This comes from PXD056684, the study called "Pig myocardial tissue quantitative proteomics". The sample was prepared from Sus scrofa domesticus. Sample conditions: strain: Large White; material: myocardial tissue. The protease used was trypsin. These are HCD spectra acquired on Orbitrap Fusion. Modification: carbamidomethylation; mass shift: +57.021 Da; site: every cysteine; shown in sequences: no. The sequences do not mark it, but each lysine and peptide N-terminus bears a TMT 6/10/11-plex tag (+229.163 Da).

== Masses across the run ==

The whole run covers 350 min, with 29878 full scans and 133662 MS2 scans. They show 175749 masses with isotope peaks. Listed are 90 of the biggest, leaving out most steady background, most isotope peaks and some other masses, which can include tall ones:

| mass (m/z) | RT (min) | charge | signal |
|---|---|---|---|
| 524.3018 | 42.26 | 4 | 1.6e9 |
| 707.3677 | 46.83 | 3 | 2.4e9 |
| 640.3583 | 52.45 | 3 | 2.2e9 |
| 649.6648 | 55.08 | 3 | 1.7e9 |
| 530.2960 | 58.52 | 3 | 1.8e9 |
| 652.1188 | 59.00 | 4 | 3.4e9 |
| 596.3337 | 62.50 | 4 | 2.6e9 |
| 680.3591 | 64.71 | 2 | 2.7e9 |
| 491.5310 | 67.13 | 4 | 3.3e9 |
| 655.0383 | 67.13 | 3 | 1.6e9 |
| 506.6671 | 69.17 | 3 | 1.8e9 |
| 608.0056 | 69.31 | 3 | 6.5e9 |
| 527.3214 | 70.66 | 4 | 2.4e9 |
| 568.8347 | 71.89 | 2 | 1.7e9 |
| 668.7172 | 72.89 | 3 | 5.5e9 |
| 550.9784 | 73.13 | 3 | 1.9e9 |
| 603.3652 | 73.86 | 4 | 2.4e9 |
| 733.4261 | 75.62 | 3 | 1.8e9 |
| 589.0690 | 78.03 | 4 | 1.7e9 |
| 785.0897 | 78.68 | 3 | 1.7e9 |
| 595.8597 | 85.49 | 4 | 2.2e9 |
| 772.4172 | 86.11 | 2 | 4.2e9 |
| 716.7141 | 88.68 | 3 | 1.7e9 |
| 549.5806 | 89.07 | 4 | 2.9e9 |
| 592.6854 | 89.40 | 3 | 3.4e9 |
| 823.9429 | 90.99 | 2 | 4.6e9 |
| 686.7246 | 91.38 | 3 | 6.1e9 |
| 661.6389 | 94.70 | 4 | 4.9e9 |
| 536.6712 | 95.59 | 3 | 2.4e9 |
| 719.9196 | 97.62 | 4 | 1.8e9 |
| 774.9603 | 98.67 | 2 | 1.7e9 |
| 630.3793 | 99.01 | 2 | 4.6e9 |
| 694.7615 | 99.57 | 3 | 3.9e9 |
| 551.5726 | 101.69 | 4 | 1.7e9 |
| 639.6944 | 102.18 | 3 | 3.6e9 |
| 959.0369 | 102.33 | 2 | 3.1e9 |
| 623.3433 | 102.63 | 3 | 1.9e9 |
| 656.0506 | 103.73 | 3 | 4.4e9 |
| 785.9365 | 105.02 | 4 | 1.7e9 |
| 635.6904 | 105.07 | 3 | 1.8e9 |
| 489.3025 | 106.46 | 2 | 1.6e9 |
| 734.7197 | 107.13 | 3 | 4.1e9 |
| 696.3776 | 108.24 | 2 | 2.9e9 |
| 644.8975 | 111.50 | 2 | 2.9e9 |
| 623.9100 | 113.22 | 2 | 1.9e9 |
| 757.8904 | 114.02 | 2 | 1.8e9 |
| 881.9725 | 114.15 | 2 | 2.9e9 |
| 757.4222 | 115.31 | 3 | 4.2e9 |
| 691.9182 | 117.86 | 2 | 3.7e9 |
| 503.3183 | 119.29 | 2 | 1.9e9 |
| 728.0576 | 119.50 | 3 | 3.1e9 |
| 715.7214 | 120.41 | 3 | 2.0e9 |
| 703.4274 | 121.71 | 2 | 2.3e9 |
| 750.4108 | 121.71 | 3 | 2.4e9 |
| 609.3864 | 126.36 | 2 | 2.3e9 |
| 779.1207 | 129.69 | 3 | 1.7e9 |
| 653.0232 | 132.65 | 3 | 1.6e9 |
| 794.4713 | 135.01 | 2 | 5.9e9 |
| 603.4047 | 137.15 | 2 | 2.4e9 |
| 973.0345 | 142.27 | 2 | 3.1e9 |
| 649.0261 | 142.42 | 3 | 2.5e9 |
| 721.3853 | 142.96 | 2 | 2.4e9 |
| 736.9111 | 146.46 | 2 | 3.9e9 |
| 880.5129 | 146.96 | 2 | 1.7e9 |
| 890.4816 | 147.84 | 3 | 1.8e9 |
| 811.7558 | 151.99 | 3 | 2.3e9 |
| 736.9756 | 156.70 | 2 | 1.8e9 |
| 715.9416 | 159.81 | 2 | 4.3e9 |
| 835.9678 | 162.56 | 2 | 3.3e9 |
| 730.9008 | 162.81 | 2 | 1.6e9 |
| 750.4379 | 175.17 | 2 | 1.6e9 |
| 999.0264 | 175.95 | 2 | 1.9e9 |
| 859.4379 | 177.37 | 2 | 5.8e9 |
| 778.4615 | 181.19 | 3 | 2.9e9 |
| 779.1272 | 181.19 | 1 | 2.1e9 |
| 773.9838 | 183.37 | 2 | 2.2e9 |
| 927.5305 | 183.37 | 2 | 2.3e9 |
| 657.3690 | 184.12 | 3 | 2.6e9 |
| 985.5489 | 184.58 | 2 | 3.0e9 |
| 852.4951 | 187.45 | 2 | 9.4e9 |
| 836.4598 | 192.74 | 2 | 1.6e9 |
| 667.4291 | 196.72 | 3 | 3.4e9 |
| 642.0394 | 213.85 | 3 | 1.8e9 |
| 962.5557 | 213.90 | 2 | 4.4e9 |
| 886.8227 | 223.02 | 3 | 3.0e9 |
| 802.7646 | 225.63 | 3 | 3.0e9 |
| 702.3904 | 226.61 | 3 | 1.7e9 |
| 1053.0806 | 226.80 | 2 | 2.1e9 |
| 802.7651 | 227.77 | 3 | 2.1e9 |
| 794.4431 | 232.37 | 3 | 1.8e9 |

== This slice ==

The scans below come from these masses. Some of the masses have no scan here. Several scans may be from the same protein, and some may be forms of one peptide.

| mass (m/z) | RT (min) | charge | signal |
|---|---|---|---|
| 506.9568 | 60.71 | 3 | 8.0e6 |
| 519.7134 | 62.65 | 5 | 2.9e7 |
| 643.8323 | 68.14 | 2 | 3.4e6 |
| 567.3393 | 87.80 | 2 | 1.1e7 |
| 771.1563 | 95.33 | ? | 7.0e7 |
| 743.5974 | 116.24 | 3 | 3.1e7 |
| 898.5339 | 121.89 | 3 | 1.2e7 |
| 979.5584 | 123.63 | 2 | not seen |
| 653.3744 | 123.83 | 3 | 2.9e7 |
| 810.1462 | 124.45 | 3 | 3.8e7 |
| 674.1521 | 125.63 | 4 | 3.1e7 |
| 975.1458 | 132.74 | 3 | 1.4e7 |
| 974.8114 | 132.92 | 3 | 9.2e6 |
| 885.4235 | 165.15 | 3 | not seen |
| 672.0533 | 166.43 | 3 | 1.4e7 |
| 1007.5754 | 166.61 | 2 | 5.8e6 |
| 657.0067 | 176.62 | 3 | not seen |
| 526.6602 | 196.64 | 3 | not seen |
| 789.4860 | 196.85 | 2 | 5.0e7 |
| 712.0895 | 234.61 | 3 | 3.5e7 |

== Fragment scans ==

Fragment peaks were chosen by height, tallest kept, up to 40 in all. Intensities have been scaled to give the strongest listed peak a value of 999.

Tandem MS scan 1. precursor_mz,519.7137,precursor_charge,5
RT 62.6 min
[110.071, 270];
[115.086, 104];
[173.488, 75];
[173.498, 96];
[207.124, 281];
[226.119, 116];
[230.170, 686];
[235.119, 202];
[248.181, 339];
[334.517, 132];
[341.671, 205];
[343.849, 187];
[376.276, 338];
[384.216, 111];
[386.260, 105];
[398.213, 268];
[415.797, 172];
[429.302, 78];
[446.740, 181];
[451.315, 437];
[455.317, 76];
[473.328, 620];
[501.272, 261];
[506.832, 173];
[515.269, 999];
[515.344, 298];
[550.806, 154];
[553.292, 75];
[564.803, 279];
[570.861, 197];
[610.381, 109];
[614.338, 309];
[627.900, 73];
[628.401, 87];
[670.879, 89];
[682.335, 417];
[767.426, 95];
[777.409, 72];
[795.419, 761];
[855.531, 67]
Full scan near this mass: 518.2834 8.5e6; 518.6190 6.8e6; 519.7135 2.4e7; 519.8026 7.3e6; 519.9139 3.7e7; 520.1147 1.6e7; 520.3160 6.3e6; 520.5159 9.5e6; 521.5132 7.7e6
Candidates: {"HGEEIPHVVLPQQAKPK": 0.75}
Peak annotations: 110.071 is imm(H) | 207.124 is internal-PH-CO | 226.119 is internal-PQ | 230.170 is intact tag | 235.119 is internal-PH | 341.671 is b4++ | 343.849 is b7+++ | 376.276 is y1 | 398.213 is b5++ | 415.797 is y3++ | 429.302 is internal-AK | 446.740 is b6++ | 451.315 is y4++ | 455.317 is y2-H2O | 473.328 is y2 | 506.832 is y5-NH3++ | 515.269 is b7++ | 515.344 is y5++ | 553.292 is b3 | 564.803 is b8++ | 570.861 is y6-NH3++ | 614.338 is b9++ | 627.900 is y7++ | 628.401 is y7++ isotope | 670.879 is b10++ | 682.335 is b4 | 767.426 is a5 | 777.409 is b5-H2O | 795.419 is b5

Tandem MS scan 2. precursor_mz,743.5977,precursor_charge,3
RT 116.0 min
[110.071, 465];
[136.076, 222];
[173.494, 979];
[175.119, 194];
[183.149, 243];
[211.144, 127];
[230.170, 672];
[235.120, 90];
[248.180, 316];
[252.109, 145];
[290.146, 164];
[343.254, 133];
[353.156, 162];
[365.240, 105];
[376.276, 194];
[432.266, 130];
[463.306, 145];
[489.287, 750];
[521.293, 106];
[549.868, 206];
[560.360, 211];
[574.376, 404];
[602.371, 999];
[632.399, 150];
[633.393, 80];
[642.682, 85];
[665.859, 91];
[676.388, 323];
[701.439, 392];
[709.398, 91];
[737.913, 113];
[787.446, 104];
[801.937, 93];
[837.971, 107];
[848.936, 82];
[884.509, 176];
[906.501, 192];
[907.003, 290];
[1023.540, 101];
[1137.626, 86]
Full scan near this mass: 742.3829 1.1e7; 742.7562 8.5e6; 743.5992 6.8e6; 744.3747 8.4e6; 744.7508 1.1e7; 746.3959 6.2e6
Candidates: not identified

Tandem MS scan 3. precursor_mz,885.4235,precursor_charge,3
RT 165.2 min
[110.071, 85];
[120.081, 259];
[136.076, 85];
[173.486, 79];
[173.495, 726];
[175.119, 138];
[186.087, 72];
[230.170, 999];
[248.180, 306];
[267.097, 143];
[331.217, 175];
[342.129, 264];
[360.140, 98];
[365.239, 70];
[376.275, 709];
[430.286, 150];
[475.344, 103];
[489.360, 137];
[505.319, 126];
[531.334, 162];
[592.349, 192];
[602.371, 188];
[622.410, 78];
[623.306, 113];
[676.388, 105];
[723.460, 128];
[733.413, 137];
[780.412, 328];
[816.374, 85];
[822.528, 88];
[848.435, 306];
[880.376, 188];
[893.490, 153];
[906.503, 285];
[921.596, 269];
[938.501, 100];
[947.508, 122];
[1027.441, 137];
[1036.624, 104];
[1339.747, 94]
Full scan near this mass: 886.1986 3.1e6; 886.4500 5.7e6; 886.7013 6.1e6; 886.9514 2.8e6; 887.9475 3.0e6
Candidates: {"MGM[Oxidation]DEAFSQGQANFLGMSEK at M+2": 0.45, "M[Oxidation]GMDEAFSQGQANFLGMSEK at M+2": 0.45}
Peak annotations for the first candidate: 120.081 is imm(F) | 230.170 is intact tag | 376.275 is y1 | 505.319 is y2 | 592.349 is y3 | 780.412 is y5 | 816.374 is b6-CH4SO | 880.376 is b6 | 893.490 is y6 | 1027.441 is b7

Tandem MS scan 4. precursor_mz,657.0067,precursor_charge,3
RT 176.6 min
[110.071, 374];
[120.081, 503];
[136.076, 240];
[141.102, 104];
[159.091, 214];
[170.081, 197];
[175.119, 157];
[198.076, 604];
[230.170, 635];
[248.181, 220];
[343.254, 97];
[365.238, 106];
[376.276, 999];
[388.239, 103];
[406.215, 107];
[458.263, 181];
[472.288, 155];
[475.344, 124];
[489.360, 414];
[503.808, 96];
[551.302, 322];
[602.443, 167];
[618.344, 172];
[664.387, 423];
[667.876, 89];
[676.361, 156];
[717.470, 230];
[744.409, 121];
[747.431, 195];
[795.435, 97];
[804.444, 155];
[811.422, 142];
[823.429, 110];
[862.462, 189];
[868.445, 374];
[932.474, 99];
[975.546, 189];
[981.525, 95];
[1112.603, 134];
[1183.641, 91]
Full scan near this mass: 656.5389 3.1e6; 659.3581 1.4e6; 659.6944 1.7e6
Candidates: no reliable match

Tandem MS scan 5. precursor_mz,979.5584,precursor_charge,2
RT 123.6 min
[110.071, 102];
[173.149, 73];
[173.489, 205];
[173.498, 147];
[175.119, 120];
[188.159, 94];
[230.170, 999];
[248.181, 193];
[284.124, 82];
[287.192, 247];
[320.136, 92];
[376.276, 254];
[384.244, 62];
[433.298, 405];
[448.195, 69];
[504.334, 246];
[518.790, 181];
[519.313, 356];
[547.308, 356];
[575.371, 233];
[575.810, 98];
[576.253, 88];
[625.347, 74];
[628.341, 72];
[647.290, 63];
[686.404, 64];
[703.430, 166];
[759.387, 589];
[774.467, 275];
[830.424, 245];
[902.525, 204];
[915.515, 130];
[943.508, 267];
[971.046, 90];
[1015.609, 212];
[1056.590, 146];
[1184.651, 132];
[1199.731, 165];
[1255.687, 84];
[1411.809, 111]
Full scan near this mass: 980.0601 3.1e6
Candidates: {"GPYPDAILQAQAAGK": 0.99}
Peak annotations: 230.170 is intact tag | 284.124 is internal-PDA | 287.192 is b1 | 376.276 is y1 | 384.244 is b2 | 433.298 is y2 | 504.334 is y3 | 519.313 is a3 | 547.308 is b3 | 575.371 is y4 | 686.404 is y5-NH3 | 703.430 is y5 | 759.387 is b5 | 774.467 is y6 | 830.424 is b6 | 902.525 is y7 | 915.515 is a7 | 943.508 is b7 | 971.046 is prec-NH3++ | 1015.609 is y8 | 1056.590 is b8 | 1184.651 is b9 | 1199.731 is y10 | 1255.687 is b10 | 1411.809 is y12

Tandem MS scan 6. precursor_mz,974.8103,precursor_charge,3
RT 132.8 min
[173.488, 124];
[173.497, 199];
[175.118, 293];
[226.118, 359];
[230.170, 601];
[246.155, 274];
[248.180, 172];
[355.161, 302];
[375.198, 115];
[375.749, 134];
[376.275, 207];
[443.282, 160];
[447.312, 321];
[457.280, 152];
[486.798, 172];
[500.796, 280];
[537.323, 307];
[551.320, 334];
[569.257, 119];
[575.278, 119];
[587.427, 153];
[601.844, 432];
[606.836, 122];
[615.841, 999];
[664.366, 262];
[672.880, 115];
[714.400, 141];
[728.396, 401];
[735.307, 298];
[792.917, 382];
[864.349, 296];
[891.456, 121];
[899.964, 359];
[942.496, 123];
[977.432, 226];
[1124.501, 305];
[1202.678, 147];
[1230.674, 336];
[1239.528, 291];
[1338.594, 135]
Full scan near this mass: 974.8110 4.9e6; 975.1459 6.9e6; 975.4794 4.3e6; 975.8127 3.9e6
Candidates: {"KYYSTEPQEVDFLECAEEAR": 0.99}
Peak annotations: 175.118 is y1 | 226.118 is internal-PQ | 230.170 is intact tag | 246.155 is y2 | 355.161 is internal-EPQ | 375.198 is y3 | 375.749 is b2++ | 457.280 is b3++ | 500.796 is b4++ | 551.320 is b5++ | 569.257 is internal-PQEVD | 575.278 is y5 | 587.427 is b1 | 606.836 is b6-H2O++ | 615.841 is b6++ | 664.366 is b7++ | 728.396 is b8++ | 735.307 is y6 | 792.917 is b9++ | 864.349 is y7 | 891.456 is b11-NH3++ | 899.964 is b11++ | 977.432 is y8 | 1124.501 is y9 | 1202.678 is a6 | 1230.674 is b6 | 1239.528 is y10 | 1338.594 is y11

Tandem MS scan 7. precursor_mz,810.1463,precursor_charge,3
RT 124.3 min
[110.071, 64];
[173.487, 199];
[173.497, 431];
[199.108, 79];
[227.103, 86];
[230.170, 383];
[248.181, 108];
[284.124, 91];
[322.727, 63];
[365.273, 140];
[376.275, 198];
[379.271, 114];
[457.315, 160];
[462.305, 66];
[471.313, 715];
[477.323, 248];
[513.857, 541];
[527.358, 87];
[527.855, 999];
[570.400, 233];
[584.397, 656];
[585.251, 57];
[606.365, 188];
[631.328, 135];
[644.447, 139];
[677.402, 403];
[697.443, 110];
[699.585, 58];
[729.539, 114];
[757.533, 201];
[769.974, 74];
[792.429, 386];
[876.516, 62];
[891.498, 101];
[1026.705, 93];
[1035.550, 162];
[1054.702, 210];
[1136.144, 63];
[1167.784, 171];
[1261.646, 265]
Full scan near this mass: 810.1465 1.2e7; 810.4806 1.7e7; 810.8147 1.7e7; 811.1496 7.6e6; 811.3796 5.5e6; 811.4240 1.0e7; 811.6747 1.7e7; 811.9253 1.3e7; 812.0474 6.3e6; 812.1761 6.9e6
Candidates: {"GKIPSLLPEGSVDAETK": 0.99}
Peak annotations: 199.108 is internal-PE-CO | 227.103 is internal-PE | 230.170 is intact tag | 284.124 is internal-PEG | 322.727 is b2++ | 376.275 is y1 | 379.271 is b3++ | 462.305 is b5-H2O++ | 471.313 is b5++ | 477.323 is y2 | 527.855 is b6++ | 584.397 is b7++ | 585.251 is internal-PEGSVD | 606.365 is y3 | 631.328 is y10++ | 644.447 is b2 | 677.402 is y4 | 697.443 is b9++ | 729.539 is a3 | 757.533 is b3 | 792.429 is y5 | 876.516 is b13++ | 891.498 is y6 | 1026.705 is a6 | 1035.550 is y8 | 1054.702 is b6 | 1167.784 is b7 | 1261.646 is y10

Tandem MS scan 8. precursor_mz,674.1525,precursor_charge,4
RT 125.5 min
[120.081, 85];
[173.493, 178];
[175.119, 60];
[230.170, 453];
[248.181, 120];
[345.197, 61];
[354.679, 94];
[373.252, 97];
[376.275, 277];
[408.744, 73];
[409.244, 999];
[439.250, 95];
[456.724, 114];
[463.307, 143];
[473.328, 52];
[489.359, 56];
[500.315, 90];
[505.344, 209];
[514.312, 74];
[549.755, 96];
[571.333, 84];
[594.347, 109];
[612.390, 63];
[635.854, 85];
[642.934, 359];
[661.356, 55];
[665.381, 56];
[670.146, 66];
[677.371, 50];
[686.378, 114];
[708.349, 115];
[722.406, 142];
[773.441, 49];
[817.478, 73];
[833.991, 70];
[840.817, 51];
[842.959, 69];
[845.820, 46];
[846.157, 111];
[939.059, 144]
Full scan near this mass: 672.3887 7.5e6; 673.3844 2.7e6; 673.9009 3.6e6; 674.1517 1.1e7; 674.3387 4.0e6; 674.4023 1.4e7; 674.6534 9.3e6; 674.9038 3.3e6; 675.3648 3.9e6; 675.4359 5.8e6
Candidates: {"LLAMQQARETAVQQYKK": 0.70, "NKDPLNETVVDLYKK at M+1": 0.05}
Peak annotations for the first candidate: 230.170 is intact tag | 376.275 is y1 | 571.333 is b8++ | 635.854 is b9++ | 677.371 is b10-H2O++ | 686.378 is b10++

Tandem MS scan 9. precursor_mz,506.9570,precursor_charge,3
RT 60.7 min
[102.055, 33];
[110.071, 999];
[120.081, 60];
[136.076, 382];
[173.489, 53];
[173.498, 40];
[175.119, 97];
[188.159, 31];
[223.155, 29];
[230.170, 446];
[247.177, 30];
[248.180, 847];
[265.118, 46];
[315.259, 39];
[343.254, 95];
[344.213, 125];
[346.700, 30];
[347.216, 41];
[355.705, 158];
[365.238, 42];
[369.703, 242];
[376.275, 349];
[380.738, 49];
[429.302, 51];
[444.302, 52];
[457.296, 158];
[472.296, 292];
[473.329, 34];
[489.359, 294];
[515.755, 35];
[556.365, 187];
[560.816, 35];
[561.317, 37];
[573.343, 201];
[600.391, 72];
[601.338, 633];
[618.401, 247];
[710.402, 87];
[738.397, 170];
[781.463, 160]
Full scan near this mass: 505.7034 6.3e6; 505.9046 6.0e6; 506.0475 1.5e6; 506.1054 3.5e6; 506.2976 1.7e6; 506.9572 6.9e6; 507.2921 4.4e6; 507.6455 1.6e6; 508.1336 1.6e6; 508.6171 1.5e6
Candidates: {"LEEHYELK": 0.99}
Peak annotations: 102.055 is imm(E) | 110.071 is imm(H) | 136.076 is imm(Y) | 230.170 is intact tag | 315.259 is a1 | 343.254 is b1 | 369.703 is b4++ | 376.275 is y1 | 444.302 is a2 | 472.296 is b2 | 489.359 is y2 | 515.755 is b6++ | 573.343 is a3 | 600.391 is y3-H2O | 601.338 is b3 | 618.401 is y3 | 710.402 is a4 | 738.397 is b4 | 781.463 is y4

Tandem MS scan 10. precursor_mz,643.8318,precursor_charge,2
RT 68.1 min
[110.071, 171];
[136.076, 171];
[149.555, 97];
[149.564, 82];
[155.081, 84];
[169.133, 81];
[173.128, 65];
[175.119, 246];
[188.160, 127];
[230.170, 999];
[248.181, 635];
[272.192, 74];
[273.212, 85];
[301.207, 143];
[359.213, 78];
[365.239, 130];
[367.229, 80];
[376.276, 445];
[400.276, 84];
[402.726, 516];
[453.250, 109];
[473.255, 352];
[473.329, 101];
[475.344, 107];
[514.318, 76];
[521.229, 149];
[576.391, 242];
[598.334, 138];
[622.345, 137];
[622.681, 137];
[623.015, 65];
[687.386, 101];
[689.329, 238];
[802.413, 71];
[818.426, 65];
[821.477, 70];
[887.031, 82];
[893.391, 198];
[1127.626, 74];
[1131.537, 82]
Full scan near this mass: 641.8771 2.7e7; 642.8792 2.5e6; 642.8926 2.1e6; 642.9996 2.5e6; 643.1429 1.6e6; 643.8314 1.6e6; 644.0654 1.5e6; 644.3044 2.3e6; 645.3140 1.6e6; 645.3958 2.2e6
Candidates: {"ESGADIYFR": 0.90}
Peak annotations: 136.076 is imm(Y) | 175.119 is y1 | 230.170 is intact tag | 359.213 is b1 | 598.334 is y4 | 689.329 is b5 | 802.413 is b6

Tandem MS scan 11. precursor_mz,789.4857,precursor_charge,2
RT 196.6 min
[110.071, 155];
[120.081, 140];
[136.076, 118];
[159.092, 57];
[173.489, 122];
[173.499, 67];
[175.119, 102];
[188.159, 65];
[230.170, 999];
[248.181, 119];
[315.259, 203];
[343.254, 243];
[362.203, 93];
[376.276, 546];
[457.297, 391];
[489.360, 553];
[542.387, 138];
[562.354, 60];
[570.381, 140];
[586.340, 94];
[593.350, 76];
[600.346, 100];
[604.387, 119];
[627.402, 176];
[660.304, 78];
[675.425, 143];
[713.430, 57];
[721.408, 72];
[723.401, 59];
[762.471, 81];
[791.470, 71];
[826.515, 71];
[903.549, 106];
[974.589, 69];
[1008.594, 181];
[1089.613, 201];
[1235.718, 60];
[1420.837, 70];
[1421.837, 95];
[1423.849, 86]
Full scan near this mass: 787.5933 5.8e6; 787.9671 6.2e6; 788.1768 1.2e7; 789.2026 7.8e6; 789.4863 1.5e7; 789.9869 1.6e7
Candidates: {"LNIGYLADLK": 0.99}
Peak annotations: 136.076 is imm(Y) | 230.170 is intact tag | 315.259 is a1 | 343.254 is b1 | 376.276 is y1 | 457.297 is b2 | 489.360 is y2 | 542.387 is a3 | 570.381 is b3 | 604.387 is y3 | 627.402 is b4 | 675.425 is y4 | 903.549 is b6 | 974.589 is b7 | 1008.594 is y7 | 1089.613 is b8 | 1235.718 is y9

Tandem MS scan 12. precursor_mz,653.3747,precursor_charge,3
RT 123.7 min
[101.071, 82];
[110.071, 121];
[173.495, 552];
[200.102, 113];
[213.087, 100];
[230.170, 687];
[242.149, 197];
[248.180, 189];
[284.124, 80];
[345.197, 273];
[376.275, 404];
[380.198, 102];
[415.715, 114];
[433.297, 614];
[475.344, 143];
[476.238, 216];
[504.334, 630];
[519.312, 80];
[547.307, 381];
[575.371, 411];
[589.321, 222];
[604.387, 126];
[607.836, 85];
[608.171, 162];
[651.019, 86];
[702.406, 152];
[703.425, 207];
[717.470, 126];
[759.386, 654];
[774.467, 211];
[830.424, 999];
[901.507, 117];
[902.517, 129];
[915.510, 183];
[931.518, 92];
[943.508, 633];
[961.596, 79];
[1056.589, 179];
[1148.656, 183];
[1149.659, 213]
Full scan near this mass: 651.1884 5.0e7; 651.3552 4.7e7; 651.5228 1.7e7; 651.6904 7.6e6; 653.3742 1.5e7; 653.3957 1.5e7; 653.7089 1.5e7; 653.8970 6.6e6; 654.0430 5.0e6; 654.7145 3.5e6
The same neutral mass as scan 5, at another charge and at about the same time. The peaks in common include scan 5's b8, y1, y2, y3, y4, y5, y6 and y7.
Candidates: {"GPYPDAILQAQAAGK": 0.99}
Peak annotations: 101.071 is imm(Q) | 200.102 is internal-QA | 213.087 is internal-PD | 230.170 is intact tag | 242.149 is internal-LQ | 284.124 is internal-PDA | 376.275 is y1 | 433.297 is y2 | 504.334 is y3 | 519.312 is a3 | 547.307 is b3 | 575.371 is y4 | 703.425 is y5 | 759.386 is b5 | 774.467 is y6 | 830.424 is b6 | 902.517 is y7 | 915.510 is a7 | 943.508 is b7 | 1056.589 is b8
Likely co-fragmented peptide: DMLLEVK, charge 2, m/z 653.40; its peaks: 475.344 is y2 | 476.238 is b2 | 589.321 is b3 | 604.387 is y3 | 702.406 is b4 | 717.470 is y4 | 961.596 is y6

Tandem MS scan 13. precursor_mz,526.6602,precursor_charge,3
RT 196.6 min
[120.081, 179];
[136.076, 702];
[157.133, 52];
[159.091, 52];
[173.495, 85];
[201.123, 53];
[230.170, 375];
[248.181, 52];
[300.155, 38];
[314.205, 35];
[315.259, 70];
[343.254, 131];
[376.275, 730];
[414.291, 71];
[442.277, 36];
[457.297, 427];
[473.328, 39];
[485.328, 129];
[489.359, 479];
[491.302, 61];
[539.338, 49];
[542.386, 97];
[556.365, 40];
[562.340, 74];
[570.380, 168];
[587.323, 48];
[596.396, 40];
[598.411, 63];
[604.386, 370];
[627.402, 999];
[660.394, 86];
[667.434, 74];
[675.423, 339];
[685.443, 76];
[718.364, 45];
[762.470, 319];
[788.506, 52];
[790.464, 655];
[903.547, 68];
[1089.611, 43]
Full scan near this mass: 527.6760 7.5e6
Same neutral mass as scan 11, in a different charge state and at about the same time. The peaks in common include that scan's b3, b4, b6, b8, y1, y2, y3 and y4.
Candidates: {"LNIGYLADLK": 0.99}
Peak annotations: 136.076 is imm(Y) | 230.170 is intact tag | 300.155 is internal-LAD | 315.259 is a1 | 343.254 is b1 | 376.275 is y1 | 457.297 is b2 | 489.359 is y2 | 542.386 is a3 | 570.380 is b3 | 604.386 is y3 | 627.402 is b4 | 675.423 is y4 | 762.470 is a5 | 788.506 is y5 | 790.464 is b5 | 903.547 is b6 | 1089.611 is b8

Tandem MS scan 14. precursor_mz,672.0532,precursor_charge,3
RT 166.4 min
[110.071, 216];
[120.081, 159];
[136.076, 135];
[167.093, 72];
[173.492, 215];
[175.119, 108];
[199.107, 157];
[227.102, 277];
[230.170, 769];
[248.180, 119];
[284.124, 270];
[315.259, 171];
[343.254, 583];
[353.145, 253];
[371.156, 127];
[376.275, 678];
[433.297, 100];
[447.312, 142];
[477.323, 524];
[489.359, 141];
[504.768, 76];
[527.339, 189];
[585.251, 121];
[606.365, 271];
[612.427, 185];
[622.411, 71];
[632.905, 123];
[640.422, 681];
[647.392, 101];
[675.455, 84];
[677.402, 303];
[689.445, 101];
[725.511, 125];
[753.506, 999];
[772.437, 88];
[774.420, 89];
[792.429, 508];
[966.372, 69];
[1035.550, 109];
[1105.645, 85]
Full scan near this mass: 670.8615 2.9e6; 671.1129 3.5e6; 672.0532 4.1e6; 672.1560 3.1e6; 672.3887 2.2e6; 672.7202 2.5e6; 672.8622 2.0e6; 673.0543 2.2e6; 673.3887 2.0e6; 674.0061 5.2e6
Relative to scan 7, the neutral mass is about 414.28 Da lighter. The peaks in common include that scan's y1, y2, y3, y4, y5 and y8. Moved by the same mass: that scan's b3 to 343.254 (b1 here), b6 to 640.422 (b4 here), b7 to 753.506 (b5 here).
Candidates: {"IPSLLPEGSVDAETK": 0.99}
Peak annotations: 199.107 is internal-PE-CO | 227.102 is internal-PE | 230.170 is intact tag | 284.124 is internal-PEG | 315.259 is a1 | 343.254 is b1 | 371.156 is internal-PEGS | 376.275 is y1 | 477.323 is y2 | 527.339 is b3 | 585.251 is internal-PEGSVD | 606.365 is y3 | 612.427 is a4 | 622.411 is b4-H2O | 640.422 is b4 | 677.402 is y4 | 725.511 is a5 | 753.506 is b5 | 774.420 is y5-H2O | 792.429 is y5 | 1035.550 is y8 | 1105.645 is b9-H2O

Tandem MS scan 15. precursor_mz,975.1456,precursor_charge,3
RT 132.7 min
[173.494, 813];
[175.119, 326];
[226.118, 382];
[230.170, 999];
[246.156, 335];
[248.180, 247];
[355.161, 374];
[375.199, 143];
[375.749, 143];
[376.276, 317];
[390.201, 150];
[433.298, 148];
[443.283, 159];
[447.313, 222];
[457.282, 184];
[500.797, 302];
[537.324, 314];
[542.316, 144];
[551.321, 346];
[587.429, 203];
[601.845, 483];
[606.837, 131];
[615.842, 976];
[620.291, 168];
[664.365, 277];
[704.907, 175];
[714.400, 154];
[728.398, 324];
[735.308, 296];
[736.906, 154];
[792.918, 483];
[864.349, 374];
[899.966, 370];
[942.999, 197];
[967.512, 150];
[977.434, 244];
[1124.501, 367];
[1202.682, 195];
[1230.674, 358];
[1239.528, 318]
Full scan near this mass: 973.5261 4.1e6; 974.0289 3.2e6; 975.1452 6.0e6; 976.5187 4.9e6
Candidates: {"KYYSTEPQEVDFLECAEEAR at M+1": 0.99}
Peak annotations: 175.119 is y1 | 226.118 is internal-PQ | 230.170 is intact tag | 246.156 is y2 | 355.161 is internal-EPQ | 375.199 is y3 | 375.749 is b2++ | 390.201 is internal-FLE | 457.282 is b3++ | 500.797 is b4++ | 542.316 is b5-H2O++ | 551.321 is b5++ | 587.429 is b1 | 606.837 is b6-H2O++ | 615.842 is b6++ | 664.365 is b7++ | 728.398 is b8++ | 735.308 is y6 | 792.918 is b9++ | 864.349 is y7 | 899.966 is b11++ | 977.434 is y8 | 1124.501 is y9 | 1202.682 is a6 | 1230.674 is b6 | 1239.528 is y10

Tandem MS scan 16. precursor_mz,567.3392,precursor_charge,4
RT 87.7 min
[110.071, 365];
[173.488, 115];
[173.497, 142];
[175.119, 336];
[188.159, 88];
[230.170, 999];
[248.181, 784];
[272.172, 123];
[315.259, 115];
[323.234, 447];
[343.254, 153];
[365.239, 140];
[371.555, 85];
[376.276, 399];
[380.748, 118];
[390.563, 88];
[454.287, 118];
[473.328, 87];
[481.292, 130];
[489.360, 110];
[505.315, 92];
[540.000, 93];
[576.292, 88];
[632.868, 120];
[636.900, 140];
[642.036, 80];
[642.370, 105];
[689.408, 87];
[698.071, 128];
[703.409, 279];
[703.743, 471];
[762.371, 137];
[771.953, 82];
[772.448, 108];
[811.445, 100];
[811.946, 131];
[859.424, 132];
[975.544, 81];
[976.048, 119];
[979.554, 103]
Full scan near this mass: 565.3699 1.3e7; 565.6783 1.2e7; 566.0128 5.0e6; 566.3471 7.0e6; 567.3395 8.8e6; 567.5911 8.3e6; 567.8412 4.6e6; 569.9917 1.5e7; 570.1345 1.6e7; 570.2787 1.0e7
Candidates: unknown

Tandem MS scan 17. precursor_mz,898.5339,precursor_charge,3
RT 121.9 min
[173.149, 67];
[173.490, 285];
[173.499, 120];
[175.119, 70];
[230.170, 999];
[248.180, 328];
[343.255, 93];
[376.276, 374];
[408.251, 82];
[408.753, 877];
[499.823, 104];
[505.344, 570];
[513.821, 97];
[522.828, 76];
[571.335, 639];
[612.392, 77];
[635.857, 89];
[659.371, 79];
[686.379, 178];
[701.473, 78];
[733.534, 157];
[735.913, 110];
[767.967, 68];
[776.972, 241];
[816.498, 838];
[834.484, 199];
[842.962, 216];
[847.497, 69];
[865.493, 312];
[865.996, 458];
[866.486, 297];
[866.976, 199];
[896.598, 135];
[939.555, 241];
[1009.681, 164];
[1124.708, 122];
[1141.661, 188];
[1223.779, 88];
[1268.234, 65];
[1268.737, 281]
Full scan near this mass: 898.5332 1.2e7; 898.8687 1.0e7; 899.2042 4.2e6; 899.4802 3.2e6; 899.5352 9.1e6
Candidates: {"NKDPLNETVVDLYKK at M+1": 0.90}
Peak annotations: 230.170 is intact tag | 376.276 is y1 | 408.753 is b3++ | 505.344 is y4++ | 513.821 is b5++ | 612.392 is y6++ | 701.473 is b2 | 733.534 is y2 | 767.967 is y9-H2O++ | 776.972 is y9++ | 816.498 is b3 | 896.598 is y3 | 1009.681 is y4 | 1124.708 is y5 | 1223.779 is y6

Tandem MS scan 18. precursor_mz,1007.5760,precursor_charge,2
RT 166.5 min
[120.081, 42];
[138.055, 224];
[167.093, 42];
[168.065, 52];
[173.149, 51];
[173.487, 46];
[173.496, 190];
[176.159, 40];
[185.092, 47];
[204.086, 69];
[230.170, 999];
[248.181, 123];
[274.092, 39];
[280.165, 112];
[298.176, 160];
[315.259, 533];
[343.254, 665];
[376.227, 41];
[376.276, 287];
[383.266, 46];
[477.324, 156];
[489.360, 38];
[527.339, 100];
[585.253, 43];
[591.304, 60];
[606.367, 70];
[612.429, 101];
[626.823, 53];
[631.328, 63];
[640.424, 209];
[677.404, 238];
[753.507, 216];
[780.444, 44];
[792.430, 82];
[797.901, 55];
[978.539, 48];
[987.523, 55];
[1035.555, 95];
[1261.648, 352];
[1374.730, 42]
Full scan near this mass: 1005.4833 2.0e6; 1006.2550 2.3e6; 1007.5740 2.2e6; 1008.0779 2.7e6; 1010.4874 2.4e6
Same neutral mass as scan 14, in a different charge state and at about the same time. The peaks in common include that scan's b4, b5, y1, y2, y3, y4, y5 and y8.
Candidates: {"IPSLLPEGSVDAETK": 0.99}
Peak annotations: 185.092 is internal-PS | 230.170 is intact tag | 280.165 is internal-PSL-H2O | 298.176 is internal-PSL | 315.259 is a1 | 343.254 is b1 | 376.276 is y1 | 477.324 is y2 | 527.339 is b3 | 585.253 is internal-PEGSVD | 606.367 is y3 | 612.429 is a4 | 631.328 is y10++ | 640.424 is b4 | 677.404 is y4 | 753.507 is b5 | 792.430 is y5 | 978.539 is y7 | 1035.555 is y8 | 1261.648 is y10 | 1374.730 is y11

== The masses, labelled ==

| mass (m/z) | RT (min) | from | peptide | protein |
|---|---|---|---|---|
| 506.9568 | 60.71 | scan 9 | LEEHYELK | SERPINB2 |
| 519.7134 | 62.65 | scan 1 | HGEEIPHVVLPQQAKPK (uncertain) | - |
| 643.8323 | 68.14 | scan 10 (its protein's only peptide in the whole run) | ESGADIYFR | RNLS (rests on one peptide) |
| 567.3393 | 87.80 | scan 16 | no label | - |
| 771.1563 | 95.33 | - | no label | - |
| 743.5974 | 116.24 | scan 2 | no label | - |
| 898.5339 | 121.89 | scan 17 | NKDPLNETVVDLYKK at M+1 | MYH7 |
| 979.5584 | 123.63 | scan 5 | GPYPDAILQAQAAGK | SERPINB2 |
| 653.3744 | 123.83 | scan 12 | GPYPDAILQAQAAGK | SERPINB2 |
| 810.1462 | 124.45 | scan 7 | GKIPSLLPEGSVDAETK | SERPINB2 |
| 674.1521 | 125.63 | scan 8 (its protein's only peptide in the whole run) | LLAMQQARETAVQQYKK (uncertain) | MIPOL1, if the peptide is right (rests on one peptide) |
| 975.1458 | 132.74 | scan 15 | KYYSTEPQEVDFLECAEEAR at M+1 | SERPINB2 |
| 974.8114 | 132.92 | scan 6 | KYYSTEPQEVDFLECAEEAR | SERPINB2 |
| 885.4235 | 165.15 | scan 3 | MGM[Oxidation]DEAFSQGQANFLGMSEK at M+2 (site uncertain) | SERPINB2 |
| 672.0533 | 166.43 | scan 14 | IPSLLPEGSVDAETK | SERPINB2 |
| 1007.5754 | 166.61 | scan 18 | IPSLLPEGSVDAETK | SERPINB2 |
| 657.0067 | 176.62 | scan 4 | no label | - |
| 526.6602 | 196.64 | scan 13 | LNIGYLADLK | SERPINB2 |
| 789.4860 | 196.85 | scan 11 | LNIGYLADLK | SERPINB2 |
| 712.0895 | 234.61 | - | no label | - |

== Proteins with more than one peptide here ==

- Scans 3, 5, 6, 7, 9, 11, 12, 13, 14, 15 and 18: 7 peptides of Plasminogen activator inhibitor 2 (SERPINB2, F1SMW7). These scans cover residues 113-127, 172-191, 204-220, 266-275, 339-346 and 352-371 of its 440 residues.